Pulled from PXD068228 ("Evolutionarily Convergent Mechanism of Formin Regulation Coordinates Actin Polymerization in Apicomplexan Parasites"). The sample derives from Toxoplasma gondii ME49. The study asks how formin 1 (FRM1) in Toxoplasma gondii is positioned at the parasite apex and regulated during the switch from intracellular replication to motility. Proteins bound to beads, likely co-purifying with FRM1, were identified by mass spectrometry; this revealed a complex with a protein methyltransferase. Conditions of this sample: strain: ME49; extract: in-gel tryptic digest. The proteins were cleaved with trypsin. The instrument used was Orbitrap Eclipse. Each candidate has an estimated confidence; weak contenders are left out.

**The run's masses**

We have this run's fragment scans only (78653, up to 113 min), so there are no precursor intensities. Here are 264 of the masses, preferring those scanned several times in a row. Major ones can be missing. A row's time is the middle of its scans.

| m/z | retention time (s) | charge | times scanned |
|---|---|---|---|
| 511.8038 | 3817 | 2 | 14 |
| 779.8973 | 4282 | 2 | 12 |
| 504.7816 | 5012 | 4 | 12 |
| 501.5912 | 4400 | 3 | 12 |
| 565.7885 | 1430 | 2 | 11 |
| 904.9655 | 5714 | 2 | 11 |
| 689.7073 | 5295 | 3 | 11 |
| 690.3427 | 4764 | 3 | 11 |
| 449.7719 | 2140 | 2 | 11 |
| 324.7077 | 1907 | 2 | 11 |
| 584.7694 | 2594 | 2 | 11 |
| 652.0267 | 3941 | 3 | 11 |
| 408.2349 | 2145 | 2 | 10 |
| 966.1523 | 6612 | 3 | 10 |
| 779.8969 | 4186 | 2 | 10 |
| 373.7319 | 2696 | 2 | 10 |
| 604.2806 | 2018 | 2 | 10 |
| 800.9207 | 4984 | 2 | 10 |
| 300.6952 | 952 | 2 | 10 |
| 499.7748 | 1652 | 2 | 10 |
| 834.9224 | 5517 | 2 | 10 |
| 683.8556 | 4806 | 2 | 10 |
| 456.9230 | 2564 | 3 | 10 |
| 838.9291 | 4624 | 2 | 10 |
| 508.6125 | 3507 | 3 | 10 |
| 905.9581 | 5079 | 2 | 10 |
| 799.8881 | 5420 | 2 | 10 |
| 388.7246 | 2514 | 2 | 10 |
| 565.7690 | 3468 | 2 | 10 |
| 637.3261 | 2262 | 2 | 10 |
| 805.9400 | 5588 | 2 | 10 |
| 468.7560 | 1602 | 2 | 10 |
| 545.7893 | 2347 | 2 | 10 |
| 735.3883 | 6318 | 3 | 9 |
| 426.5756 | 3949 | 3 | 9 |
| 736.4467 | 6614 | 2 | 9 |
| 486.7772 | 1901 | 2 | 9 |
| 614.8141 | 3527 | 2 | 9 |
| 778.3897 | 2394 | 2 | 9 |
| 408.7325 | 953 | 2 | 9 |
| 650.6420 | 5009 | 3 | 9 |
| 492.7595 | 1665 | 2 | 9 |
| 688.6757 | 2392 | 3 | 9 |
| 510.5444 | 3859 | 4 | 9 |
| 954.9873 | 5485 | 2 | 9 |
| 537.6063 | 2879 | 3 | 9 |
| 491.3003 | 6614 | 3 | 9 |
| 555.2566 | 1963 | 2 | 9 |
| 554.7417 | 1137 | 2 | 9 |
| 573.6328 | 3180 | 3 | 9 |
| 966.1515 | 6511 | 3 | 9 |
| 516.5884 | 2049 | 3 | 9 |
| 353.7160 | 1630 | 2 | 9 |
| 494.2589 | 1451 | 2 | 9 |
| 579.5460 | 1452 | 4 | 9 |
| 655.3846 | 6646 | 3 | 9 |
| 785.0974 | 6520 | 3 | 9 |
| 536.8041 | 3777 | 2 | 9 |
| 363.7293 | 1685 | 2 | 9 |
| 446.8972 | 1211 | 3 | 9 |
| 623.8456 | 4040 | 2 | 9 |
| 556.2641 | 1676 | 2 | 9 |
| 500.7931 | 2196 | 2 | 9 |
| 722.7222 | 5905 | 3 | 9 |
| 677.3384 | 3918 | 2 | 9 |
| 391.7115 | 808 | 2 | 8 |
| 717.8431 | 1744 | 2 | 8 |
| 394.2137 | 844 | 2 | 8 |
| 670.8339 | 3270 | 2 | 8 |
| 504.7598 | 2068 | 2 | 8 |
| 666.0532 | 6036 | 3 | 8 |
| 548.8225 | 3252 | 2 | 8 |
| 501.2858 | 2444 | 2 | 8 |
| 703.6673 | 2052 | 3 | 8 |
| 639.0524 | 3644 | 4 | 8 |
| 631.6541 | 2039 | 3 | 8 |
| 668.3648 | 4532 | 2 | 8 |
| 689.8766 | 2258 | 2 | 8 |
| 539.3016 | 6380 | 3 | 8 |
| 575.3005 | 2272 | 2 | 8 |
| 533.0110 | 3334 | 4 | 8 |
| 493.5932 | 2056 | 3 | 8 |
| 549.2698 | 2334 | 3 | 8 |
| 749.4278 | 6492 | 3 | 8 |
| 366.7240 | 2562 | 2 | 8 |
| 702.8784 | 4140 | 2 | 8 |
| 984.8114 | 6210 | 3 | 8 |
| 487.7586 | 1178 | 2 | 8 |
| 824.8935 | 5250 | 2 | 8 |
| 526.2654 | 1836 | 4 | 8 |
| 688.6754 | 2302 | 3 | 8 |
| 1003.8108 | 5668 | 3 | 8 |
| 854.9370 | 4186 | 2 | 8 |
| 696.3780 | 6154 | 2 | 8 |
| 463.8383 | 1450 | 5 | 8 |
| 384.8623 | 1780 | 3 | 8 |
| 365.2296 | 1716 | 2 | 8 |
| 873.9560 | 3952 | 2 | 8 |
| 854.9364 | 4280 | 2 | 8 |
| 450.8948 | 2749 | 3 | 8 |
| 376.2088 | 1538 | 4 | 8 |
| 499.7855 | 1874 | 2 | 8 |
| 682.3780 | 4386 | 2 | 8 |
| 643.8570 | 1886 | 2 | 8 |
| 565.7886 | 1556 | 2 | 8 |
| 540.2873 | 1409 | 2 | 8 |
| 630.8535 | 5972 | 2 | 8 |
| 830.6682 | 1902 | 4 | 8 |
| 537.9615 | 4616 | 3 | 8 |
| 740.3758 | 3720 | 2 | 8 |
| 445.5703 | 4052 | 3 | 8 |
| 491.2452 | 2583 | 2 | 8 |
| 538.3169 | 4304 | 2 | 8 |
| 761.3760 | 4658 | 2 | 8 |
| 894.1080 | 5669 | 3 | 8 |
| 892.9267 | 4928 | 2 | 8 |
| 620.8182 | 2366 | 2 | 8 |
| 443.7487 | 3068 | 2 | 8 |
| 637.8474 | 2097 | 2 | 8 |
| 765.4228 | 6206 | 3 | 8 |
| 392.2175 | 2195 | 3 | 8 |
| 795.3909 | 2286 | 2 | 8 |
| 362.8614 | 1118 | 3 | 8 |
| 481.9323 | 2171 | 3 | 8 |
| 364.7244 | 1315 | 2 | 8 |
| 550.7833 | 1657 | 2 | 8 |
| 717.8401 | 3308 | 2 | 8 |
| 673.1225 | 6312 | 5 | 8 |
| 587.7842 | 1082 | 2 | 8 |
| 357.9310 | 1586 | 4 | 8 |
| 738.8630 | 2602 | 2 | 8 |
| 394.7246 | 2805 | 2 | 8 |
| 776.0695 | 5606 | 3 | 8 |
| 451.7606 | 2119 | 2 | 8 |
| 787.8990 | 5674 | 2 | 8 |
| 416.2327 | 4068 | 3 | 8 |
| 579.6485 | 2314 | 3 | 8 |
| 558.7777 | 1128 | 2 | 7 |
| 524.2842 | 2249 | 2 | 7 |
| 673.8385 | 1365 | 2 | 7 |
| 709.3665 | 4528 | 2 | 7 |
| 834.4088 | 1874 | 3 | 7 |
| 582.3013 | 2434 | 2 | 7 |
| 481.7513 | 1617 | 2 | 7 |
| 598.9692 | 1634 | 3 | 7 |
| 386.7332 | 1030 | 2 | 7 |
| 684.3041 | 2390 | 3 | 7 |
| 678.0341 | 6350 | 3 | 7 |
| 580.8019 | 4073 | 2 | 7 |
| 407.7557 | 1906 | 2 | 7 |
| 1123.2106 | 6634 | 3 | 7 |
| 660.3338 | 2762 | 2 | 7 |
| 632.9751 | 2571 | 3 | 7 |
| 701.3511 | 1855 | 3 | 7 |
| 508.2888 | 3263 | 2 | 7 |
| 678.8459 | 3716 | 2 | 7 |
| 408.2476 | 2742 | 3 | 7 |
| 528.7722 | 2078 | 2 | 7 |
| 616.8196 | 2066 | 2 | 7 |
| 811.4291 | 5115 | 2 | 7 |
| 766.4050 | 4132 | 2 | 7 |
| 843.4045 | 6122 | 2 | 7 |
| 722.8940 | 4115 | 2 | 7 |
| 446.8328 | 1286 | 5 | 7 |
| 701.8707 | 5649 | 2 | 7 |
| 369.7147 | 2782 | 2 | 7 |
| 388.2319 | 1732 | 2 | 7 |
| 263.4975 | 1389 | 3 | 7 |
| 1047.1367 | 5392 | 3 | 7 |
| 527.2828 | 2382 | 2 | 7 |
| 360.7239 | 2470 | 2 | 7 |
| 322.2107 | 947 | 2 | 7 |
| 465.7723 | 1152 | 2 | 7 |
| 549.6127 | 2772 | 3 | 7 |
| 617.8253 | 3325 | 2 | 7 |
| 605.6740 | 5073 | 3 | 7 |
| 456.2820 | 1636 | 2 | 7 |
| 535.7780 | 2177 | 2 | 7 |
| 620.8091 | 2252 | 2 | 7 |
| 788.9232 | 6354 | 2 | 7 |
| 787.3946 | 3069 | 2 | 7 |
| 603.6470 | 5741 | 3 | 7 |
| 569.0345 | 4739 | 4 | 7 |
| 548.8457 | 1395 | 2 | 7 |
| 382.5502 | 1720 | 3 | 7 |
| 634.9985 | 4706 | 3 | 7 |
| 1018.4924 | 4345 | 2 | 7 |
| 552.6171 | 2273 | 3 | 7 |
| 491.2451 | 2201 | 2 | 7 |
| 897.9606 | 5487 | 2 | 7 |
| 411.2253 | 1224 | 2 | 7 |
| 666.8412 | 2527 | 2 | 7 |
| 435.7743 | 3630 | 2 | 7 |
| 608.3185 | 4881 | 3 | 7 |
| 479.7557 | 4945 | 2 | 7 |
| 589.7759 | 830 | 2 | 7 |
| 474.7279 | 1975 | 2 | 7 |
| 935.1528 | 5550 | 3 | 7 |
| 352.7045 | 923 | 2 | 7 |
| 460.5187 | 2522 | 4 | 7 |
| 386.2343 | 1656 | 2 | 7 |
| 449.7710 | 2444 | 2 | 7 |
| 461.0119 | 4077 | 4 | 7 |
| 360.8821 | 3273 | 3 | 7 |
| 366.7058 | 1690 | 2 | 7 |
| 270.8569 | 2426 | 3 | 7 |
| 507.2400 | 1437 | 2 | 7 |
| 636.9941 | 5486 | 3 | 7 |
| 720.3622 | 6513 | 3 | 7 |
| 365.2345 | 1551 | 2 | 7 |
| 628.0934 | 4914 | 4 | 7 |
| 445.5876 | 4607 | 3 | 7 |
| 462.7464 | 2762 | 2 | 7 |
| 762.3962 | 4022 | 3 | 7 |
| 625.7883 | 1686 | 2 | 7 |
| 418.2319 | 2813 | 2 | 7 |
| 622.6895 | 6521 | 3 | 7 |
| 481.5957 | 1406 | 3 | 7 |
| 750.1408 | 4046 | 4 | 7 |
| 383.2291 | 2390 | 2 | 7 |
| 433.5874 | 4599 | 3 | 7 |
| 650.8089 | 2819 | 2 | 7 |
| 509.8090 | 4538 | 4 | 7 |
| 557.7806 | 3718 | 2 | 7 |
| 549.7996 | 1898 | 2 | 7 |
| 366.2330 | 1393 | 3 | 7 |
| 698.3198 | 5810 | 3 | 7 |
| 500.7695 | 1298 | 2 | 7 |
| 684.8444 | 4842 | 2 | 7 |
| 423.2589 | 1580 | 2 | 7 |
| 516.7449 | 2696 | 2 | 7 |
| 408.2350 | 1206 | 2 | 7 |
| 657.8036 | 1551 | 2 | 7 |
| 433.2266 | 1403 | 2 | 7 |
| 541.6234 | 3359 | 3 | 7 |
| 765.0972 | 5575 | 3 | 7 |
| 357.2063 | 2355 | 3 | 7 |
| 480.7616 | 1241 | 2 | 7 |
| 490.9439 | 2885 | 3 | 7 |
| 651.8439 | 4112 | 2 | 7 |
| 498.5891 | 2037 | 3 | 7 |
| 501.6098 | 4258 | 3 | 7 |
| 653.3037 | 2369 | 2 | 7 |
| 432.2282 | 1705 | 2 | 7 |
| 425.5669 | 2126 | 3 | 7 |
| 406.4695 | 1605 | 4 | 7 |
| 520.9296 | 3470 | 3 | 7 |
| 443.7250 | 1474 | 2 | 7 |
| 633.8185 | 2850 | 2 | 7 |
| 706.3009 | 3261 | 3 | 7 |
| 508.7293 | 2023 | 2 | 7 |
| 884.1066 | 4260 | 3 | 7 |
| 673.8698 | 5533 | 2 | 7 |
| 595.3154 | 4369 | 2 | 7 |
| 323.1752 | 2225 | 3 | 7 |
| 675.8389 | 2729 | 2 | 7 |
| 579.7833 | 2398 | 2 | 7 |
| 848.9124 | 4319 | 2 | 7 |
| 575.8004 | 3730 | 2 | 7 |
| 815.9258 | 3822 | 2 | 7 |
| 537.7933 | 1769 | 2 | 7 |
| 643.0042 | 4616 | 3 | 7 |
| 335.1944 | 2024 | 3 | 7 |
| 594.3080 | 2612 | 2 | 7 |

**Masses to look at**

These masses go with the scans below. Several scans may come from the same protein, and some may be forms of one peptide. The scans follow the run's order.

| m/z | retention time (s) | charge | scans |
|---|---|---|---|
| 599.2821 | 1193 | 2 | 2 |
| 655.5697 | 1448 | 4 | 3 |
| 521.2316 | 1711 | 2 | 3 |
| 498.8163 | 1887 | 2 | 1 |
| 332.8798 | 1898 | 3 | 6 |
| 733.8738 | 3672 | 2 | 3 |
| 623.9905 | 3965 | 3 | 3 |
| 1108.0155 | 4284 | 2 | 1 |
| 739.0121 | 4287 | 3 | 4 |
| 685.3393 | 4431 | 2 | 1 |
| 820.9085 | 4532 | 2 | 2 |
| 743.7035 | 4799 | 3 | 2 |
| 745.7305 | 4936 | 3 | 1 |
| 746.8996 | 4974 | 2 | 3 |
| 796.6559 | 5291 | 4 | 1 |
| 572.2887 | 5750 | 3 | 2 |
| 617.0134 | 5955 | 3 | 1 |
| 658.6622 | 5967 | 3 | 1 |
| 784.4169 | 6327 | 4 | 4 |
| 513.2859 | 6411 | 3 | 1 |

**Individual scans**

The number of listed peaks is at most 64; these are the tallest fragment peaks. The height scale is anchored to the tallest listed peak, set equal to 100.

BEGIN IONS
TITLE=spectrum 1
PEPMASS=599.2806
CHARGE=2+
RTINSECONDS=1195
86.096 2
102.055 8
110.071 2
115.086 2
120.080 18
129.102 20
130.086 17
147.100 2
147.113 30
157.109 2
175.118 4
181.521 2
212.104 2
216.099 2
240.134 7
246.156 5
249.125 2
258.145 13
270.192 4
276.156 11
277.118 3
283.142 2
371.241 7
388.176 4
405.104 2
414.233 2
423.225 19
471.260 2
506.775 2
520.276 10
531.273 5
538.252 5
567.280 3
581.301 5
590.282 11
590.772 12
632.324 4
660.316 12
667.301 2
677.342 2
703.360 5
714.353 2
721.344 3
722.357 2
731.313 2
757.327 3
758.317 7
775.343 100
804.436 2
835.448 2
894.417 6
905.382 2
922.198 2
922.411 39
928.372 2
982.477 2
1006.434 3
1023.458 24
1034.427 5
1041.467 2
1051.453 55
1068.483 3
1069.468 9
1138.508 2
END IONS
Rank 1: RLTC[+57.0215]EDFEK
Confidence in the match: 0.99
Explained peaks:
| m/z | ion |
|---|---|
| 86.10 | immonium L/I |
| 102.06 | immonium E |
| 120.08 | immonium F |
| 129.10 | y(1)-H2O |
| 130.09 | y(1)-NH3 |
| 147.11 | y(1) |
| 249.13 | int. FE-CO |
| 258.15 | y(2)-H2O |
| 270.19 | b(2) |
| 276.16 | y(2) |
| 277.12 | int. FE |
| 371.24 | b(3) |
| 388.18 | b(6)++ |
| 423.23 | y(3) |
| 531.27 | b(4) |
| 538.25 | y(4) |
| 590.28 | prec-H2O++ |
| 590.77 | prec-NH3++ |
| 632.32 | a(5) |
| 660.32 | b(5) |
| 667.30 | y(5) |
| 757.33 | b(6)-H2O |
| 758.32 | b(6)-NH3 |
| 775.34 | b(6) |
| 894.42 | a(7) |
| 905.38 | b(7)-NH3 |
| 922.41 | b(7) |
| 928.37 | y(7) |
| 1023.46 | a(8) |
| 1034.43 | b(8)-NH3 |
| 1041.47 | y(8) |
| 1051.45 | b(8) |

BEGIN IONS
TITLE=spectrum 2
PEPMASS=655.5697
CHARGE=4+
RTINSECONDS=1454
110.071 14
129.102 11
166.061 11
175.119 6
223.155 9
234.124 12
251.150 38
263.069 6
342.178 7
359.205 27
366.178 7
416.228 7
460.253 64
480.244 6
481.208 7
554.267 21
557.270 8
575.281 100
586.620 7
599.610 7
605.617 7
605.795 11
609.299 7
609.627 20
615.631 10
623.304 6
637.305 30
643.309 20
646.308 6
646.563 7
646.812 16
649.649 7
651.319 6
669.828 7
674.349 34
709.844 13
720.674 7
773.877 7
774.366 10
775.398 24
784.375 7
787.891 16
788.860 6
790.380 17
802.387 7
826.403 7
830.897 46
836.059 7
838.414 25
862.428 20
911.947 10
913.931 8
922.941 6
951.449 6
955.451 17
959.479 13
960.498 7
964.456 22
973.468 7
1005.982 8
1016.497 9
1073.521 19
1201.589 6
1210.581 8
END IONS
Rank 1: LHDDKSTFTGVHAHGGPSTVDTPSR
Confidence in the match: 0.99
Explained peaks:
| m/z | ion |
|---|---|
| 110.07 | immonium H |
| 175.12 | y(1) |
| 223.16 | a(2) |
| 251.15 | b(2) |
| 342.18 | y(3)-NH3 |
| 359.21 | y(3) |
| 366.18 | b(3) |
| 460.25 | y(4) |
| 480.24 | y(9)++ |
| 481.21 | b(4) |
| 554.27 | b(16)+++ |
| 557.27 | y(5)-H2O |
| 575.28 | y(5) |
| 586.62 | b(17)+++ |
| 605.80 | y(12)++ |
| 609.30 | b(5) |
| 615.63 | b(18)+++ |
| 651.32 | prec-NH3++++ |
| 669.83 | b(12)++ |
| 674.35 | y(6) |
| 709.84 | y(14)++ |
| 720.67 | b(21)+++ |
| 773.88 | b(14)++ |
| 775.40 | y(7) |
| 787.89 | y(16)++ |
| 790.38 | y(23)+++ |
| 802.39 | b(15)++ |
| 830.90 | b(16)++ |
| 836.06 | y(24)+++ |
| 838.41 | y(17)++ |
| 862.43 | y(8) |
| 911.95 | y(18)++ |
| 913.93 | b(18)-H2O++ |
| 922.94 | b(18)++ |
| 959.48 | y(9) |
| 964.46 | b(19)-H2O++ |
| 973.47 | b(19)++ |
| 1005.98 | y(20)++ |
| 1016.50 | y(10) |
| 1073.52 | y(11) |
| 1201.59 | b(11) |
| 1210.58 | y(12) |

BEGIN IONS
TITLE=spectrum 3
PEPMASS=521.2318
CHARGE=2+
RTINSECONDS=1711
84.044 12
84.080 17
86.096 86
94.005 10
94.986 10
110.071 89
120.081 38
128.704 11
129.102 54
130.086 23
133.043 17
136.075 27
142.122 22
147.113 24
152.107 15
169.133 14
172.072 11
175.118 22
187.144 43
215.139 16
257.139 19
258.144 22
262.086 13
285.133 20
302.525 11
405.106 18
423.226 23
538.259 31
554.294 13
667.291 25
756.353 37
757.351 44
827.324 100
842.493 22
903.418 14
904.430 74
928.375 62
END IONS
Relative to scan 1, this peptide measures about 156.10 Da lighter. Recurring here: that scan's y(1), y(3), y(4), y(5) and y(7). Shifted by that mass: scan 1's b(3) to 215.14 (b(2) here).
Rank 1: LTC[+57.0215]EDFEK
Confidence in the match: 0.99
Explained peaks:
| m/z | ion |
|---|---|
| 84.04 | immonium E-H2O |
| 84.08 | immonium K-NH3 |
| 86.10 | immonium L/I |
| 120.08 | immonium F |
| 129.10 | y(1)-H2O |
| 130.09 | y(1)-NH3 |
| 133.04 | immonium C(cam) |
| 147.11 | y(1) |
| 187.14 | a(2) |
| 215.14 | b(2) |
| 258.14 | y(2)-H2O |
| 262.09 | int. TC[+57.0215] |
| 405.11 | int. C[+57.0215]ED |
| 423.23 | y(3) |
| 538.26 | y(4) |
| 667.29 | y(5) |
| 827.32 | y(6) |
| 928.38 | y(7) |

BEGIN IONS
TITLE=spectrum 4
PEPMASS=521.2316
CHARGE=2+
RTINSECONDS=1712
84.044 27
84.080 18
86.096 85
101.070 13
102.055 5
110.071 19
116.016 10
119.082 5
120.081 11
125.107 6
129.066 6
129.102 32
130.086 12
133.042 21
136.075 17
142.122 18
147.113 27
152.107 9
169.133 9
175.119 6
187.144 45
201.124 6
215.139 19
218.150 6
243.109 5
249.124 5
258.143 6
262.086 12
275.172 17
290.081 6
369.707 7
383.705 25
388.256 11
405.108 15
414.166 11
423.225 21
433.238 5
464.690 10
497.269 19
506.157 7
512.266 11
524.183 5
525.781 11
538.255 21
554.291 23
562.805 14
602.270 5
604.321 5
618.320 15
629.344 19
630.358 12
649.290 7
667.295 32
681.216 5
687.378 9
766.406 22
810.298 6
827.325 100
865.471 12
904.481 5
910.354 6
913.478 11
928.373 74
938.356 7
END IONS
Same precursor as scan 3 and at about the same time. Shared peaks include that scan's b(2), y(1), y(3), y(4), y(5), y(6) and y(7).
Rank 1: LTC[+57.0215]EDFEK
Confidence in the match: 0.99
Explained peaks:
| m/z | ion |
|---|---|
| 84.04 | immonium E-H2O |
| 84.08 | immonium K-NH3 |
| 86.10 | immonium L/I |
| 102.06 | immonium E |
| 120.08 | immonium F |
| 129.10 | y(1)-H2O |
| 130.09 | y(1)-NH3 |
| 133.04 | immonium C(cam) |
| 147.11 | y(1) |
| 187.14 | a(2) |
| 215.14 | b(2) |
| 258.14 | y(2)-H2O |
| 262.09 | int. TC[+57.0215] |
| 290.08 | int. C[+57.0215]E |
| 405.11 | int. C[+57.0215]ED |
| 414.17 | y(6)++ |
| 423.23 | y(3) |
| 464.69 | y(7)++ |
| 506.16 | int. TC[+57.0215]ED |
| 538.26 | y(4) |
| 649.29 | y(5)-H2O |
| 667.30 | y(5) |
| 810.30 | y(6)-NH3 |
| 827.33 | y(6) |
| 928.37 | y(7) |
Probably mixed in: MREIVHVQGGQC[+57.0215]GNQIGAK, charge 4, m/z 521.26; its peaks: y(2) 218.15, y(3) 275.17, y(4) 388.26, b(5) 629.34, y(6) 630.36, y(7) 687.38, b(6) 766.41, b(7) 865.47

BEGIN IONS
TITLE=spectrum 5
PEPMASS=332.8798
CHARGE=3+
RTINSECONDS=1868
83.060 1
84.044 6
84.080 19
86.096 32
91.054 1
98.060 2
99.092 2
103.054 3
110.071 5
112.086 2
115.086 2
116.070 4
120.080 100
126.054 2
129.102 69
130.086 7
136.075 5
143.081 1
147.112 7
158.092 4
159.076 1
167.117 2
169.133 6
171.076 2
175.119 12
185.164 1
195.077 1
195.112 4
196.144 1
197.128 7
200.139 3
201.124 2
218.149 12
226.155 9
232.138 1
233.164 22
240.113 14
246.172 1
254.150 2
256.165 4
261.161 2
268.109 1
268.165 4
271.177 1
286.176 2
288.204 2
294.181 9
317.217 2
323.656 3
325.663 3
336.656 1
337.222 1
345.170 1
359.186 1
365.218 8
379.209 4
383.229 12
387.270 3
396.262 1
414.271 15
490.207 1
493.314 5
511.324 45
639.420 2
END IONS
Rank 1: FLPKPPVAK
Confidence in the match: 0.99
Explained peaks:
| m/z | ion |
|---|---|
| 84.08 | immonium K-NH3 |
| 86.10 | immonium L/I |
| 120.08 | immonium F |
| 129.10 | y(1)-H2O |
| 130.09 | y(1)-NH3 |
| 147.11 | y(1) |
| 167.12 | int. PP-CO |
| 169.13 | int. PV-CO |
| 195.11 | int. PP |
| 197.13 | int. PV |
| 200.14 | y(2)-H2O |
| 201.12 | y(2)-NH3 |
| 218.15 | y(2) |
| 226.16 | int. PK |
| 233.16 | a(2) |
| 256.17 | y(5)++ |
| 261.16 | b(2) |
| 268.17 | int. PVA |
| 294.18 | int. PPV |
| 317.22 | y(3) |
| 365.22 | int. PPVA |
| 396.26 | y(4)-H2O |
| 414.27 | y(4) |
| 511.32 | y(5) |
| 639.42 | y(6) |

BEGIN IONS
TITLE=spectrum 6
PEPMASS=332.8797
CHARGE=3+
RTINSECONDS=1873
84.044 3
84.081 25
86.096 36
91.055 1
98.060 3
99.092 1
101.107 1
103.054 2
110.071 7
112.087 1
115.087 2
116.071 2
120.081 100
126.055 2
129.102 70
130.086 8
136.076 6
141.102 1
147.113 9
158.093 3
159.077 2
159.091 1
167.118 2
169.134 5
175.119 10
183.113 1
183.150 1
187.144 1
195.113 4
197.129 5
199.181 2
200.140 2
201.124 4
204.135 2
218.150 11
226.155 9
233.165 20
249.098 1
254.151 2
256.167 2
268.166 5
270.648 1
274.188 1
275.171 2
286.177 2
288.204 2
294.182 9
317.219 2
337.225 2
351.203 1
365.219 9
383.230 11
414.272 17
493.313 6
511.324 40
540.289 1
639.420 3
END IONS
The same precursor as scan 5 and at about the same time. The peaks in common include that scan's y(1), y(2), y(3), y(4), y(5), y(5)++ and y(6).
Rank 1: FLPKPPVAK
Confidence in the match: 0.99
Explained peaks:
| m/z | ion |
|---|---|
| 84.08 | immonium K-NH3 |
| 86.10 | immonium L/I |
| 101.11 | immonium K |
| 120.08 | immonium F |
| 129.10 | y(1)-H2O |
| 130.09 | y(1)-NH3 |
| 147.11 | y(1) |
| 167.12 | int. PP-CO |
| 169.13 | int. PV-CO |
| 195.11 | int. PP |
| 197.13 | int. PV |
| 200.14 | y(2)-H2O |
| 201.12 | y(2)-NH3 |
| 218.15 | y(2) |
| 226.16 | int. PK |
| 233.17 | a(2) |
| 256.17 | y(5)++ |
| 268.17 | int. PVA |
| 294.18 | int. PPV |
| 317.22 | y(3) |
| 365.22 | int. PPVA |
| 414.27 | y(4) |
| 511.32 | y(5) |
| 639.42 | y(6) |

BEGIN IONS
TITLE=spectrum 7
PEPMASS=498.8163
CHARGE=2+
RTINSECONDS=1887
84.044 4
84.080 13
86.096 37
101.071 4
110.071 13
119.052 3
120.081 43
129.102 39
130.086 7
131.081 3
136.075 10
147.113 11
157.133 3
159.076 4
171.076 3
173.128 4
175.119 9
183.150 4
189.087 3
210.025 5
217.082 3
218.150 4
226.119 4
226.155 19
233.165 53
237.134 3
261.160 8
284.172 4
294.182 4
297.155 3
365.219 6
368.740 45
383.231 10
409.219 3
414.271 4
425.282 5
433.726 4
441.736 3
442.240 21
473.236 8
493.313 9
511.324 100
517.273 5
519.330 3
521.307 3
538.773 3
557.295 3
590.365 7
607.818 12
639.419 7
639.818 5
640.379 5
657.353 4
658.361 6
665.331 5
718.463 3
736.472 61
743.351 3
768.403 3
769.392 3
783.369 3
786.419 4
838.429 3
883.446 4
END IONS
Same neutral mass as scan 5, at another charge and at about the same time. The peaks in common include scan 5's b(2), y(1), y(2), y(4), y(5) and y(6).
Rank 1: FLPKPPVAK
Confidence in the match: 0.99
Explained peaks:
| m/z | ion |
|---|---|
| 84.08 | immonium K-NH3 |
| 86.10 | immonium L/I |
| 120.08 | immonium F |
| 129.10 | y(1)-H2O |
| 130.09 | y(1)-NH3 |
| 147.11 | y(1) |
| 218.15 | y(2) |
| 226.16 | int. PK |
| 233.17 | a(2) |
| 261.16 | b(2) |
| 294.18 | int. PPV |
| 365.22 | int. PPVA |
| 368.74 | y(7)++ |
| 414.27 | y(4) |
| 425.28 | y(8)++ |
| 511.32 | y(5) |
| 519.33 | int. PKPPV |
| 590.37 | int. PKPPVA |
| 639.42 | y(6) |
| 736.47 | y(7) |

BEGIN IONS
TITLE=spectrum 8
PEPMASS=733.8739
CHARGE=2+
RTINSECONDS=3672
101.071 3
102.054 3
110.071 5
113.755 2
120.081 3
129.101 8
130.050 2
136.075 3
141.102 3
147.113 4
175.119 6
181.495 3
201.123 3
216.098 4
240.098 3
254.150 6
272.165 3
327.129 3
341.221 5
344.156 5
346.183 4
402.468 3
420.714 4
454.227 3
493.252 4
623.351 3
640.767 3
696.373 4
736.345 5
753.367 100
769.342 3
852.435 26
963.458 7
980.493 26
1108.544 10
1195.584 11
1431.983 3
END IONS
Rank 1: GTLSQQVPYFNGR
Confidence in the match: 0.99
Explained peaks:
| m/z | ion |
|---|---|
| 101.07 | immonium Q |
| 120.08 | immonium F |
| 136.08 | immonium Y |
| 175.12 | y(1) |
| 201.12 | int. LS |
| 216.10 | int. SQ |
| 254.15 | b(3)-H2O |
| 344.16 | int. SQQ |
| 346.18 | y(3) |
| 493.25 | y(4) |
| 696.37 | b(7)-H2O |
| 736.35 | y(6)-NH3 |
| 753.37 | y(6) |
| 852.44 | y(7) |
| 963.46 | y(8)-NH3 |
| 980.49 | y(8) |
| 1108.54 | y(9) |
| 1195.58 | y(10) |

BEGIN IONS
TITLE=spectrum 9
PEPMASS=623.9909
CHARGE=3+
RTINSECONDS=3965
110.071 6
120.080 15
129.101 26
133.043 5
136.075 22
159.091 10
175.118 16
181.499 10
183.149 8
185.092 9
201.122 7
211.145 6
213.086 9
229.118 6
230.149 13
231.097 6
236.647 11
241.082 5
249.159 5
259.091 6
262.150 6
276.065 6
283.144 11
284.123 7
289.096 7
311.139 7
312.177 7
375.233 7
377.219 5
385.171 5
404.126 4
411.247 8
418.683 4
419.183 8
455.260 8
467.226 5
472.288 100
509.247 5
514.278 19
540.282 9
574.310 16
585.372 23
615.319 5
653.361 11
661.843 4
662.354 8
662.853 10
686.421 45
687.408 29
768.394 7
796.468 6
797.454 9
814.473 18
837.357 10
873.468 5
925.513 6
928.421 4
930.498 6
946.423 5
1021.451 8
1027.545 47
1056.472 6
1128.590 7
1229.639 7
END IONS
Rank 1: TKFYIDC[+57.0215]QQTLPLSR
Confidence in the match: 0.99
Explained peaks:
| m/z | ion |
|---|---|
| 120.08 | immonium F |
| 133.04 | immonium C(cam) |
| 136.08 | immonium Y |
| 175.12 | y(1) |
| 183.15 | int. LP-CO |
| 201.12 | int. LS |
| 211.15 | int. LP |
| 229.12 | int. ID |
| 230.15 | b(2) |
| 236.65 | y(4)++ |
| 262.15 | y(2) |
| 276.07 | int. DC[+57.0215] |
| 283.14 | int. FY-CO |
| 289.10 | int. C[+57.0215]Q |
| 311.14 | int. FY |
| 375.23 | y(3) |
| 377.22 | b(3) |
| 455.26 | y(4)-NH3 |
| 472.29 | y(4) |
| 540.28 | b(4) |
| 585.37 | y(5) |
| 653.36 | b(5) |
| 686.42 | y(6) |
| 768.39 | b(6) |
| 796.47 | y(7)-H2O |
| 797.45 | y(7)-NH3 |
| 814.47 | y(7) |
| 925.51 | y(8)-NH3 |
| 928.42 | b(7) |
| 1056.47 | b(8) |
Probably mixed in: EETPDATTPGWLYVHR, charge 3, m/z 624.64; its peaks: b(2) 259.09, y(2) 312.18, y(3) 411.25, y(4) 574.31, y(6) 873.47, y(7) 930.50, y(8) 1027.55, y(9) 1128.59, y(10) 1229.64

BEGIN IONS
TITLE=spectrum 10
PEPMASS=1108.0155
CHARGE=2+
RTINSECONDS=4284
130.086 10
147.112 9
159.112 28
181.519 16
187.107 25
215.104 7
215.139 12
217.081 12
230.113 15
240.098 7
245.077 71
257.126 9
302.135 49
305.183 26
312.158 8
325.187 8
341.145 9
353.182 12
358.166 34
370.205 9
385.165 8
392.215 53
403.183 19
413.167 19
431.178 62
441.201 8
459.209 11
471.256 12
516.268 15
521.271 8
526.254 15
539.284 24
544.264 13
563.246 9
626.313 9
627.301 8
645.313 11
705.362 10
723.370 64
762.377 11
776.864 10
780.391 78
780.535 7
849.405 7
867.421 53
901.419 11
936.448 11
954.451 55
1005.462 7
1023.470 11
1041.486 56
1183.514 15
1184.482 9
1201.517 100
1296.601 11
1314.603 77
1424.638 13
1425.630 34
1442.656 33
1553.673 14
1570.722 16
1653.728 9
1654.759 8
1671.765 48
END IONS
Rank 1: SVDEITQQLC[+57.0215]SSSGPSFSGTK
Confidence in the match: 0.99
Explained peaks:
| m/z | ion |
|---|---|
| 130.09 | y(1)-NH3 |
| 147.11 | y(1) |
| 159.11 | a(2) |
| 187.11 | b(2) |
| 215.10 | int. VD |
| 215.14 | int. IT |
| 217.08 | int. DE-CO |
| 230.11 | int. TQ |
| 245.08 | int. DE |
| 257.13 | int. QQ |
| 302.14 | b(3) |
| 305.18 | y(3) |
| 392.22 | y(4) |
| 403.18 | a(4) |
| 413.17 | b(4)-H2O |
| 431.18 | b(4) |
| 459.21 | int. DEIT |
| 471.26 | int. ITQQ |
| 516.27 | a(5) |
| 521.27 | y(5)-H2O |
| 526.25 | b(5)-H2O |
| 539.28 | y(5) |
| 544.26 | b(5) |
| 626.31 | y(6) |
| 627.30 | b(6)-H2O |
| 645.31 | b(6) |
| 705.36 | y(7)-H2O |
| 723.37 | y(7) |
| 762.38 | y(8)-H2O |
| 776.86 | y(15)-H2O++ |
| 780.39 | y(8) |
| 849.41 | y(9)-H2O |
| 867.42 | y(9) |
| 901.42 | b(8) |
| 936.45 | y(10)-H2O |
| 954.45 | y(10) |
| 1023.47 | y(11)-H2O |
| 1041.49 | y(11) |
| 1183.51 | y(12)-H2O |
| 1184.48 | y(12)-NH3 |
| 1201.52 | y(12) |
| 1296.60 | y(13)-H2O |
| 1314.60 | y(13) |
| 1424.64 | y(14)-H2O |
| 1425.63 | y(14)-NH3 |
| 1442.66 | y(14) |
| 1570.72 | y(15) |
| 1671.77 | y(16) |

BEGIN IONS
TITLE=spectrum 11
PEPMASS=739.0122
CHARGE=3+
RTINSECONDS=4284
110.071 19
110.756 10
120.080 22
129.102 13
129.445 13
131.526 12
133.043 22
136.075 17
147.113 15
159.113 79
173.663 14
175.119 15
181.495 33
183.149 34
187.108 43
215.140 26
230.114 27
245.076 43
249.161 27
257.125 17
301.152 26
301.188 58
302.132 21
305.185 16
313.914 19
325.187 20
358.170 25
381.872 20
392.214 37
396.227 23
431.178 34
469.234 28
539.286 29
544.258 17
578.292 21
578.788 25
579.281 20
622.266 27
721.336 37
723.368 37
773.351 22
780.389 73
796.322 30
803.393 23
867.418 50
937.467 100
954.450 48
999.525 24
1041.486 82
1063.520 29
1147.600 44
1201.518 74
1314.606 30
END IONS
Same neutral mass as scan 10, in a different charge state and at about the same time. Shared peaks include that scan's y(5), y(7), y(8), y(9), y(10), y(11), y(12) and y(13).
Rank 1: SVDEITQQLC[+57.0215]SSSGPSFSGTK
Confidence in the match: 0.99
Explained peaks:
| m/z | ion |
|---|---|
| 120.08 | immonium F |
| 129.10 | y(1)-H2O |
| 133.04 | immonium C(cam) |
| 147.11 | y(1) |
| 159.11 | a(2) |
| 187.11 | b(2) |
| 215.14 | int. IT |
| 230.11 | int. TQ |
| 245.08 | int. DE |
| 257.13 | int. QQ |
| 302.13 | b(3) |
| 305.19 | y(3) |
| 358.17 | int. TQQ |
| 392.21 | y(4) |
| 431.18 | b(4) |
| 539.29 | y(5) |
| 544.26 | b(5) |
| 723.37 | y(7) |
| 780.39 | y(8) |
| 867.42 | y(9) |
| 954.45 | y(10) |
| 1041.49 | y(11) |
| 1201.52 | y(12) |
| 1314.61 | y(13) |

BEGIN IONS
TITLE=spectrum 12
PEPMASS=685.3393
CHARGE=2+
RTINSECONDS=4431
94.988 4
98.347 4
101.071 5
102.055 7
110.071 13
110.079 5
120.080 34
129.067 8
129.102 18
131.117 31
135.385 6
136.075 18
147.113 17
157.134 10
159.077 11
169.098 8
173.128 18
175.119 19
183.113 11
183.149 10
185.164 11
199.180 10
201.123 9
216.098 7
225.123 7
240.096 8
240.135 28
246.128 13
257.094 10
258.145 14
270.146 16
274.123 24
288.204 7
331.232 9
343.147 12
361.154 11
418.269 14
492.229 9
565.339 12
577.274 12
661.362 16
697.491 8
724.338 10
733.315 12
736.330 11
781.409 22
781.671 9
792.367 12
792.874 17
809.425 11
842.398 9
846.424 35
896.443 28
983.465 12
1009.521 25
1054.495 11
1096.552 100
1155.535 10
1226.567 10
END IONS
Rank 1: LC[+57.0215]SLDTDFSALK
Confidence in the match: 0.99
Explained peaks:
| m/z | ion |
|---|---|
| 120.08 | immonium F |
| 129.10 | y(1)-H2O |
| 147.11 | y(1) |
| 246.13 | a(2) |
| 274.12 | b(2) |
| 331.23 | y(3) |
| 343.15 | b(3)-H2O |
| 361.15 | b(3) |
| 418.27 | y(4) |
| 565.34 | y(5) |
| 781.41 | y(7) |
| 896.44 | y(8) |
| 1009.52 | y(9) |
| 1096.55 | y(10) |
Probably mixed in: ASVLVLDEATAHLDAENER, charge 3, m/z 685.01; its peaks: b(2) 159.08, y(1) 175.12, b(3) 258.15, y(6) 733.32, y(9) 1054.50, y(10) 1155.54

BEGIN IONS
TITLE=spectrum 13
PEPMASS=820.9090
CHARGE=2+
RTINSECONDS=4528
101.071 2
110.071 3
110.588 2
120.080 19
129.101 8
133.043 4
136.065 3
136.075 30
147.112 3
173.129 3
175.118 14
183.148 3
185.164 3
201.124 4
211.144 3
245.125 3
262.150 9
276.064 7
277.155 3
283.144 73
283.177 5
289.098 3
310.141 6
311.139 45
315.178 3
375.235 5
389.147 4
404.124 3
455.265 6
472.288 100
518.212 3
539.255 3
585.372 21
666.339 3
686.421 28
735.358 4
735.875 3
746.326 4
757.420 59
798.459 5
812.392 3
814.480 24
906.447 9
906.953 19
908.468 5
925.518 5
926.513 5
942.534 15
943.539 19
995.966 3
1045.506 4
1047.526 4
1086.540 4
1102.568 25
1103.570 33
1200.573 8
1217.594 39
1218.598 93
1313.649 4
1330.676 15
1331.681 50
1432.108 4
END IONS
Compared with scan 9, the neutral mass is about 229.15 Da lighter. Recurring here: that scan's y(1), y(2), y(3), y(4), y(5), y(6) and y(7). Moved by the same mass: that scan's b(4) to 311.14 (b(2) here), b(6) to 539.26 (b(4) here).
Rank 1: FYIDC[+57.0215]QQTLPLSR
Confidence in the match: 0.99
Explained peaks:
| m/z | ion |
|---|---|
| 101.07 | immonium Q |
| 120.08 | immonium F |
| 133.04 | immonium C(cam) |
| 136.08 | immonium Y |
| 173.13 | int. LS-CO |
| 175.12 | y(1) |
| 183.15 | int. LP-CO |
| 201.12 | int. LS |
| 211.14 | int. LP |
| 245.13 | y(2)-NH3 |
| 262.15 | y(2) |
| 276.06 | int. DC[+57.0215] |
| 277.16 | int. YI |
| 283.14 | a(2) |
| 289.10 | int. C[+57.0215]Q |
| 311.14 | b(2) |
| 375.24 | y(3) |
| 389.15 | int. IDC[+57.0215] |
| 404.12 | int. DC[+57.0215]Q |
| 455.27 | y(4)-NH3 |
| 472.29 | y(4) |
| 539.26 | b(4) |
| 585.37 | y(5) |
| 686.42 | y(6) |
| 812.39 | prec-NH3++ |
| 814.48 | y(7) |
| 925.52 | y(8)-NH3 |
| 926.51 | y(8)-NH3 isotope |
| 942.53 | y(8) |
| 1102.57 | y(9) |
| 1103.57 | y(9) isotope |
| 1200.57 | y(10)-NH3 |
| 1217.59 | y(10) |
| 1313.65 | y(11)-NH3 |
| 1330.68 | y(11) |

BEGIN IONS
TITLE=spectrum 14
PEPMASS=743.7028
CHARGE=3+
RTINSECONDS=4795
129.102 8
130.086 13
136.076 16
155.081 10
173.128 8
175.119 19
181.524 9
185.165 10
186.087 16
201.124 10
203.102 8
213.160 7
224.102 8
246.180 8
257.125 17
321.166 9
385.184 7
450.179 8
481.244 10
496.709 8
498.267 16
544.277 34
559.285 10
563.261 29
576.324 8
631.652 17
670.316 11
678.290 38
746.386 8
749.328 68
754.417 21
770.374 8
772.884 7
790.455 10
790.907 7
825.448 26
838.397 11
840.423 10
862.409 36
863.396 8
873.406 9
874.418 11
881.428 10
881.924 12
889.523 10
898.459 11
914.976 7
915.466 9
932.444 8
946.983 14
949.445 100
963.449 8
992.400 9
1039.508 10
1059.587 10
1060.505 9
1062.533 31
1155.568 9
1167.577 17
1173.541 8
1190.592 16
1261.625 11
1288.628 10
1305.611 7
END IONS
Rank 1: GQAAGLGPSGATAQISLADIC[+57.0215]DR
Confidence in the match: 0.99
Explained peaks:
| m/z | ion |
|---|---|
| 155.08 | int. GP |
| 173.13 | int. IS-CO |
| 175.12 | y(1) |
| 186.09 | b(2) |
| 201.12 | int. IS |
| 257.13 | b(3) |
| 385.18 | b(5) |
| 450.18 | y(3) |
| 481.24 | b(6)-NH3 |
| 498.27 | b(6) |
| 563.26 | y(4) |
| 678.29 | y(5) |
| 749.33 | y(6) |
| 862.41 | y(7) |
| 949.45 | y(8) |
| 1039.51 | b(13) |
| 1062.53 | y(9) |
| 1167.58 | b(14) |
| 1190.59 | y(10) |
| 1261.63 | y(11) |

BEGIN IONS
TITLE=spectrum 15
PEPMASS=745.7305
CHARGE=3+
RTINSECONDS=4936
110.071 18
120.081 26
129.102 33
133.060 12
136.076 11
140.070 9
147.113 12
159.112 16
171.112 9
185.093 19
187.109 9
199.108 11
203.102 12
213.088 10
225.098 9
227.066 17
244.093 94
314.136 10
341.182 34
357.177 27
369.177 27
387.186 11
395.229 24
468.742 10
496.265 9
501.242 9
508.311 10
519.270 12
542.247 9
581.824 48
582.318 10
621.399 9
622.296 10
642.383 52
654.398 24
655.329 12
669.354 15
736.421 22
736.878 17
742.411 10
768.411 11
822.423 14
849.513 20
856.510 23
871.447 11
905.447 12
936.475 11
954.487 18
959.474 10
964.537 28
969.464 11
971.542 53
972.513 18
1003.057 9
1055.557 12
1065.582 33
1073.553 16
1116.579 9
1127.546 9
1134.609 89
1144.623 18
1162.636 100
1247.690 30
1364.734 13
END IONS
Rank 1: ETGVIDKQTTPTDIDLIFTK
Confidence in the match: 0.99
Explained peaks:
| m/z | ion |
|---|---|
| 120.08 | immonium F |
| 129.10 | y(1)-H2O |
| 147.11 | y(1) |
| 203.10 | a(2) |
| 213.09 | b(2)-H2O |
| 314.14 | int. PTD |
| 369.18 | b(4)-H2O |
| 387.19 | b(4) |
| 395.23 | y(3) |
| 508.31 | y(4) |
| 542.25 | int. PTDID |
| 581.82 | y(10)++ |
| 621.40 | y(5) |
| 655.33 | int. PTDIDL |
| 736.42 | y(6) |
| 849.51 | y(7) |
| 871.45 | b(8) |
| 954.49 | b(9)-H2O |
| 964.54 | y(8) |
| 972.51 | b(9) |
| 1003.06 | y(18)++ |
| 1055.56 | b(10)-H2O |
| 1065.58 | y(9) |
| 1073.55 | b(10) |
| 1144.62 | y(10)-H2O |
| 1162.64 | y(10) |
| 1364.73 | y(12) |
Probably mixed in: DQIYDTLPDAIVK, charge 2, m/z 745.89; its peaks: b(2) 244.09, b(3) 357.18, y(6) 642.38, y(8) 856.51, y(9) 971.54, y(10) 1134.61, y(11) 1247.69

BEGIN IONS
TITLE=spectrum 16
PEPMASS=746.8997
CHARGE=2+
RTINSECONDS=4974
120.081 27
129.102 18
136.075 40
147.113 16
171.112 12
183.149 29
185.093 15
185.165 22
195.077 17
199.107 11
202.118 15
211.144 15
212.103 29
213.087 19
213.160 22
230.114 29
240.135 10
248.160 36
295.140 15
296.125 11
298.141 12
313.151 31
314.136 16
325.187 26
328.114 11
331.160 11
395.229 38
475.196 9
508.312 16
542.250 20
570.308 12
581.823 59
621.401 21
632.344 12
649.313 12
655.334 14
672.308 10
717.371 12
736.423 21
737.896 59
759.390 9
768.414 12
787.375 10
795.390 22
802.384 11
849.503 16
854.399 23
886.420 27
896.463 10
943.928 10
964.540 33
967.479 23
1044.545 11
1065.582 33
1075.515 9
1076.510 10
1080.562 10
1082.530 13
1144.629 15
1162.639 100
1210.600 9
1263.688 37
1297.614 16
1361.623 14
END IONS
Compared with scan 15, the neutral mass is about 742.38 Da lighter. The peaks in common include that scan's y(4), y(5), y(6), y(7), y(8), y(9), y(10) and y(10)++. Shifted by that mass: that scan's b(10) to 331.16 (b(3) here).
Rank 1: QTTPTDIDLIFTK
Confidence in the match: 0.99
Explained peaks:
| m/z | ion |
|---|---|
| 120.08 | immonium F |
| 129.10 | y(1)-H2O |
| 147.11 | y(1) |
| 171.11 | int. TP-CO |
| 199.11 | int. TP |
| 202.12 | a(2) |
| 212.10 | b(2)-H2O |
| 213.09 | b(2)-NH3 |
| 230.11 | b(2) |
| 248.16 | y(2) |
| 313.15 | b(3)-H2O |
| 314.14 | b(3)-NH3 |
| 331.16 | b(3) |
| 395.23 | y(3) |
| 508.31 | y(4) |
| 581.82 | y(10)++ |
| 621.40 | y(5) |
| 632.34 | y(11)++ |
| 736.42 | y(6) |
| 737.90 | prec-H2O++ |
| 849.50 | y(7) |
| 854.40 | b(8)-H2O |
| 964.54 | y(8) |
| 967.48 | b(9)-H2O |
| 1065.58 | y(9) |
| 1080.56 | b(10)-H2O |
| 1144.63 | y(10)-H2O |
| 1162.64 | y(10) |
| 1263.69 | y(11) |

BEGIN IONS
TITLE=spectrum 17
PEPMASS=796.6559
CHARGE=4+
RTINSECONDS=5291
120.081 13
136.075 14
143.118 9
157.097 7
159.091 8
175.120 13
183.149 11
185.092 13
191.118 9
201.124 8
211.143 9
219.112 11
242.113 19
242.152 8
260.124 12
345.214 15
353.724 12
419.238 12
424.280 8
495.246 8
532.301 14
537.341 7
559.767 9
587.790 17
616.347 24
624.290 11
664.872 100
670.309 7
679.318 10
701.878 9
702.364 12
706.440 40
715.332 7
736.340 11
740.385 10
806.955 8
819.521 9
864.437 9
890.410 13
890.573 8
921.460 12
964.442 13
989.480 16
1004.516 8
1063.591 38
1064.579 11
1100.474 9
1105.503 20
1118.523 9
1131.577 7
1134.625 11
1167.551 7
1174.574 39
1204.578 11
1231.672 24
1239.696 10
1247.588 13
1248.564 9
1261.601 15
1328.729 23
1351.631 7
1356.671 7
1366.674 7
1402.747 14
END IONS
Rank 1: EAAHAQAGPGVEELSSSFSPPAPEVLEHALR
Confidence in the match: 0.90
Explained peaks:
| m/z | ion |
|---|---|
| 120.08 | immonium F |
| 157.10 | int. GV |
| 175.12 | y(1) |
| 185.09 | int. SP |
| 201.12 | int. LS |
| 495.25 | b(11)++ |
| 532.30 | y(9)++ |
| 559.77 | b(12)++ |
| 616.35 | y(11)++ |
| 624.29 | b(13)++ |
| 664.87 | y(12)++ |
| 679.32 | b(7) |
| 715.33 | b(15)-H2O++ |
| 736.34 | b(8) |
| 890.41 | b(10) |
| 989.48 | b(11) |
| 1063.59 | y(9) |
| 1118.52 | b(12) |
| 1134.63 | y(10) |
| 1231.67 | y(11) |
| 1328.73 | y(12) |

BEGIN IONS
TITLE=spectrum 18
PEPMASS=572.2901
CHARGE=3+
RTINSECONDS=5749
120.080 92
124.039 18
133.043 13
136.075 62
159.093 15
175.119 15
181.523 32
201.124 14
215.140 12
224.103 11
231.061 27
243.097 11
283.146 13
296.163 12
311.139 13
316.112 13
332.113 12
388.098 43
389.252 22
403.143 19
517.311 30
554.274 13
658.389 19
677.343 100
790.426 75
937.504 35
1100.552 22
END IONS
Rank 1: LSDEAVYFLC[+57.0215]QTLR
Confidence in the match: 0.99
Explained peaks:
| m/z | ion |
|---|---|
| 120.08 | immonium F |
| 133.04 | immonium C(cam) |
| 136.08 | immonium Y |
| 175.12 | y(1) |
| 201.12 | b(2) |
| 215.14 | int. TL |
| 283.15 | int. YF-CO |
| 311.14 | int. YF |
| 332.11 | int. SDE |
| 389.25 | y(3) |
| 517.31 | y(4) |
| 677.34 | y(5) |
| 790.43 | y(6) |
| 937.50 | y(7) |
| 1100.55 | y(8) |

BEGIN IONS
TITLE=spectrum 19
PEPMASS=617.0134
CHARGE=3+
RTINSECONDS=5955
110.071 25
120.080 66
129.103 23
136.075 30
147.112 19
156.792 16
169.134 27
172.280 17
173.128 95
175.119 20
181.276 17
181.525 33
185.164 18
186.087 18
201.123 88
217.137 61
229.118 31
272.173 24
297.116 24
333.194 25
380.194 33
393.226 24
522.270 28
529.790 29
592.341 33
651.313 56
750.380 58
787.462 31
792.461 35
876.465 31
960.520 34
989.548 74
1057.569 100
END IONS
Rank 1: SIVLEHLPPLVEEAFR
Confidence in the match: 0.99
Explained peaks:
| m/z | ion |
|---|---|
| 110.07 | immonium H |
| 120.08 | immonium F |
| 173.13 | a(2) |
| 175.12 | y(1) |
| 201.12 | b(2) |
| 229.12 | int. VE |
| 380.19 | int. LEH |
| 393.23 | y(3) |
| 522.27 | y(4) |
| 651.31 | y(5) |
| 750.38 | y(6) |
| 792.46 | b(7) |
| 960.52 | y(8) |
| 1057.57 | y(9) |

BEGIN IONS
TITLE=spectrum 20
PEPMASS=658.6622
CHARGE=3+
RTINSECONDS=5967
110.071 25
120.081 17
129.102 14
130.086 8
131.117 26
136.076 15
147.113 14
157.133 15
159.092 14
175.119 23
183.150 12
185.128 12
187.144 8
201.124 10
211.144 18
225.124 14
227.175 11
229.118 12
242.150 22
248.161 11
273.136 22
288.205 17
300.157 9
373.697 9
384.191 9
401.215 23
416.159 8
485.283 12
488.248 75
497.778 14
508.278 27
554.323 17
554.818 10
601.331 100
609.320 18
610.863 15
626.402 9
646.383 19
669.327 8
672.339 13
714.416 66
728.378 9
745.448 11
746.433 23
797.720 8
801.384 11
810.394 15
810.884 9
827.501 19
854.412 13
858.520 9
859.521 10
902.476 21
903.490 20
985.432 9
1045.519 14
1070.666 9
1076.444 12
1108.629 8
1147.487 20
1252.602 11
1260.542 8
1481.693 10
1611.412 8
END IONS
Rank 1: AILDC[+57.0215]VEDC[+57.0215]ALLLSPER
Confidence in the match: 0.99
Explained peaks:
| m/z | ion |
|---|---|
| 157.13 | a(2) |
| 175.12 | y(1) |
| 185.13 | b(2) |
| 384.19 | y(3)-NH3 |
| 401.22 | y(3) |
| 488.25 | y(4) |
| 601.33 | y(5) |
| 672.34 | b(6) |
| 714.42 | y(6) |
| 801.38 | b(7) |
| 827.50 | y(7) |
| 1076.44 | b(9) |
| 1147.49 | b(10) |

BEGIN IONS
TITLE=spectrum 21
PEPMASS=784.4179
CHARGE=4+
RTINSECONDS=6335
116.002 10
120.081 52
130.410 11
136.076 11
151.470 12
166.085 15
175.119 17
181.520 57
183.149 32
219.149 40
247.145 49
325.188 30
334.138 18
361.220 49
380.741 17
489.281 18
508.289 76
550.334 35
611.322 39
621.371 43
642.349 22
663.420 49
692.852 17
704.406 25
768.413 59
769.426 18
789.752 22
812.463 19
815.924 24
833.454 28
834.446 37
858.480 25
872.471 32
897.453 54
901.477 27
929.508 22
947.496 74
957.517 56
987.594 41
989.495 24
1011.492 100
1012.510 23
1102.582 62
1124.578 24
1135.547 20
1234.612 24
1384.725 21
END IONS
Rank 1: VFLENKEEIGKVDEILGPINEM[+15.9949]LFSVR
Confidence in the match: 0.99
Explained peaks:
| m/z | ion |
|---|---|
| 120.08 | immonium F |
| 175.12 | y(1) |
| 219.15 | a(2) |
| 247.15 | b(2) |
| 325.19 | int. PIN |
| 361.22 | y(3) |
| 508.29 | y(4) |
| 611.32 | y(10)++ |
| 621.37 | y(5) |
| 704.41 | y(6)-CH4SO |
| 768.41 | y(6) |
| 789.75 | b(21)+++ |
| 815.92 | b(14)++ |
| 833.45 | y(7)-CH4SO |
| 872.47 | b(15)++ |
| 897.45 | y(7) |
| 947.50 | y(8)-CH4SO |
| 957.52 | b(17)++ |
| 989.50 | b(8) |
| 1011.49 | y(8) |
| 1102.58 | b(9) |
| 1124.58 | y(9) |

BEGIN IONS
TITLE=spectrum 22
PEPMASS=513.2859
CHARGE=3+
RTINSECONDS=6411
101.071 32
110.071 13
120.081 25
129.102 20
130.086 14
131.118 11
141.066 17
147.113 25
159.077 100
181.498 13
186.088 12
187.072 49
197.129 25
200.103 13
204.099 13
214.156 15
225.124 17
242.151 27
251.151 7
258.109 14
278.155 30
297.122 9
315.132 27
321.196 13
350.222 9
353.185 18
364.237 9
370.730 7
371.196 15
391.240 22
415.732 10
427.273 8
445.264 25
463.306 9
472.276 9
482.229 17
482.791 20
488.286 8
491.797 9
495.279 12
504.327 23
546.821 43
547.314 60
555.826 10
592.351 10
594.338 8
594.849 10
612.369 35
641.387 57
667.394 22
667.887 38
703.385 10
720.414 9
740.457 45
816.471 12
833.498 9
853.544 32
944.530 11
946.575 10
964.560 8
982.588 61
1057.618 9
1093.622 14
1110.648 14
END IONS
Rank 1: DAQLQELVHLLMK
Confidence in the match: 0.99
Explained peaks:
| m/z | ion |
|---|---|
| 101.07 | immonium Q |
| 110.07 | immonium H |
| 129.10 | y(1)-H2O |
| 130.09 | y(1)-NH3 |
| 147.11 | y(1) |
| 159.08 | a(2) |
| 187.07 | b(2) |
| 200.10 | int. AQ |
| 214.16 | int. QL-CO |
| 242.15 | int. QL |
| 251.15 | int. HL |
| 258.11 | int. QE |
| 278.16 | y(2) |
| 297.12 | b(3)-H2O |
| 315.13 | b(3) |
| 321.20 | y(5)++ |
| 350.22 | int. LVH |
| 353.19 | int. LQE-H2O |
| 364.24 | int. HLL |
| 370.73 | y(6)++ |
| 371.20 | int. LQE |
| 391.24 | y(3) |
| 427.27 | y(7)++ |
| 463.31 | int. LVHL |
| 482.79 | y(8)-H2O++ |
| 491.80 | y(8)++ |
| 495.28 | int. HLLM |
| 504.33 | y(4) |
| 546.82 | y(9)-H2O++ |
| 547.31 | y(9)-NH3++ |
| 555.83 | y(9)++ |
| 612.37 | y(10)++ |
| 641.39 | y(5) |
| 667.39 | y(11)-H2O++ |
| 667.89 | y(11)-NH3++ |
| 740.46 | y(6) |
| 853.54 | y(7) |
| 964.56 | y(8)-H2O |
| 982.59 | y(8) |
| 1093.62 | y(9)-NH3 |
| 1110.65 | y(9) |

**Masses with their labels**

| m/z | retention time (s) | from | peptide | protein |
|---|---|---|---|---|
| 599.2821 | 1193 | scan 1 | RLTC[+57.0215]EDFEK | P25-alpha family protein (A0A125YYS6) |
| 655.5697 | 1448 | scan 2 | LHDDKSTFTGVHAHGGPSTVDTPSR | P25-alpha family protein (A0A125YYS6) |
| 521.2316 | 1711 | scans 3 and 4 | LTC[+57.0215]EDFEK | P25-alpha family protein (A0A125YYS6) |
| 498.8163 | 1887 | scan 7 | FLPKPPVAK | H/ACA ribonucleoprotein complex subunit (A0A125YY66) |
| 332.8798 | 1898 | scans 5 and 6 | FLPKPPVAK | H/ACA ribonucleoprotein complex subunit (A0A125YY66) |
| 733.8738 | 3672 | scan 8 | GTLSQQVPYFNGR | H/ACA ribonucleoprotein complex subunit (A0A125YY66) |
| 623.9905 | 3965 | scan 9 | TKFYIDC[+57.0215]QQTLPLSR | H/ACA ribonucleoprotein complex subunit (A0A125YY66) |
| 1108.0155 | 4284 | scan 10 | SVDEITQQLC[+57.0215]SSSGPSFSGTK | P25-alpha family protein (A0A125YYS6) |
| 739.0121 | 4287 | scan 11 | SVDEITQQLC[+57.0215]SSSGPSFSGTK | P25-alpha family protein (A0A125YYS6) |
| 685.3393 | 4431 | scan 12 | LC[+57.0215]SLDTDFSALK | Transportin-3 (S8GH49) |
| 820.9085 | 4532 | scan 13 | FYIDC[+57.0215]QQTLPLSR | H/ACA ribonucleoprotein complex subunit (A0A125YY66) |
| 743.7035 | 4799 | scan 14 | GQAAGLGPSGATAQISLADIC[+57.0215]DR | P25-alpha family protein (A0A125YYS6) |
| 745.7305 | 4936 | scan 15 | ETGVIDKQTTPTDIDLIFTK | P25-alpha family protein (A0A125YYS6) |
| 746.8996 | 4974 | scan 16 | QTTPTDIDLIFTK | P25-alpha family protein (A0A125YYS6) |
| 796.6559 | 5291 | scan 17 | EAAHAQAGPGVEELSSSFSPPAPEVLEHALR | Transportin-3 (S8GH49) |
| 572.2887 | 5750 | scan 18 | LSDEAVYFLC[+57.0215]QTLR | Transportin-3 (S8GH49) |
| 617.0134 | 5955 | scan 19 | SIVLEHLPPLVEEAFR | Transportin-3 (S8GH49) |
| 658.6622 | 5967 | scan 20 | AILDC[+57.0215]VEDC[+57.0215]ALLLSPER | Transportin-3 (S8GH49) |
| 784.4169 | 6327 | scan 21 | VFLENKEEIGKVDEILGPINEM[+15.9949]LFSVR | H/ACA ribonucleoprotein complex subunit (A0A125YY66) |
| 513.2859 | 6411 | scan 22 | DAQLQELVHLLMK | Transportin-3 (S8GH49) |

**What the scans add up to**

- Scans 1, 2, 3, 4, 10, 11, 14, 15 and 16: 7 peptides of P25-alpha family protein (TGME49_229930, A0A125YYS6). These scans cover residues 28-47, 55-63, 75-95 and 101-148 of its 163 residues.
- Scans 5, 6, 7, 8, 9, 13 and 21: 5 peptides of H/ACA ribonucleoprotein complex subunit (TGME49_272010, A0A125YY66). These scans cover residues 67-106 and 120-143 of its 210 residues.
- Scans 12, 17, 18, 19, 20 and 22: 6 peptides of Transportin-3 (TGME49_264830, S8GH49). These scans cover residues 72-85, 398-428, 510-522, 657-673, 729-740 and 1151-1166 of its 1252 residues.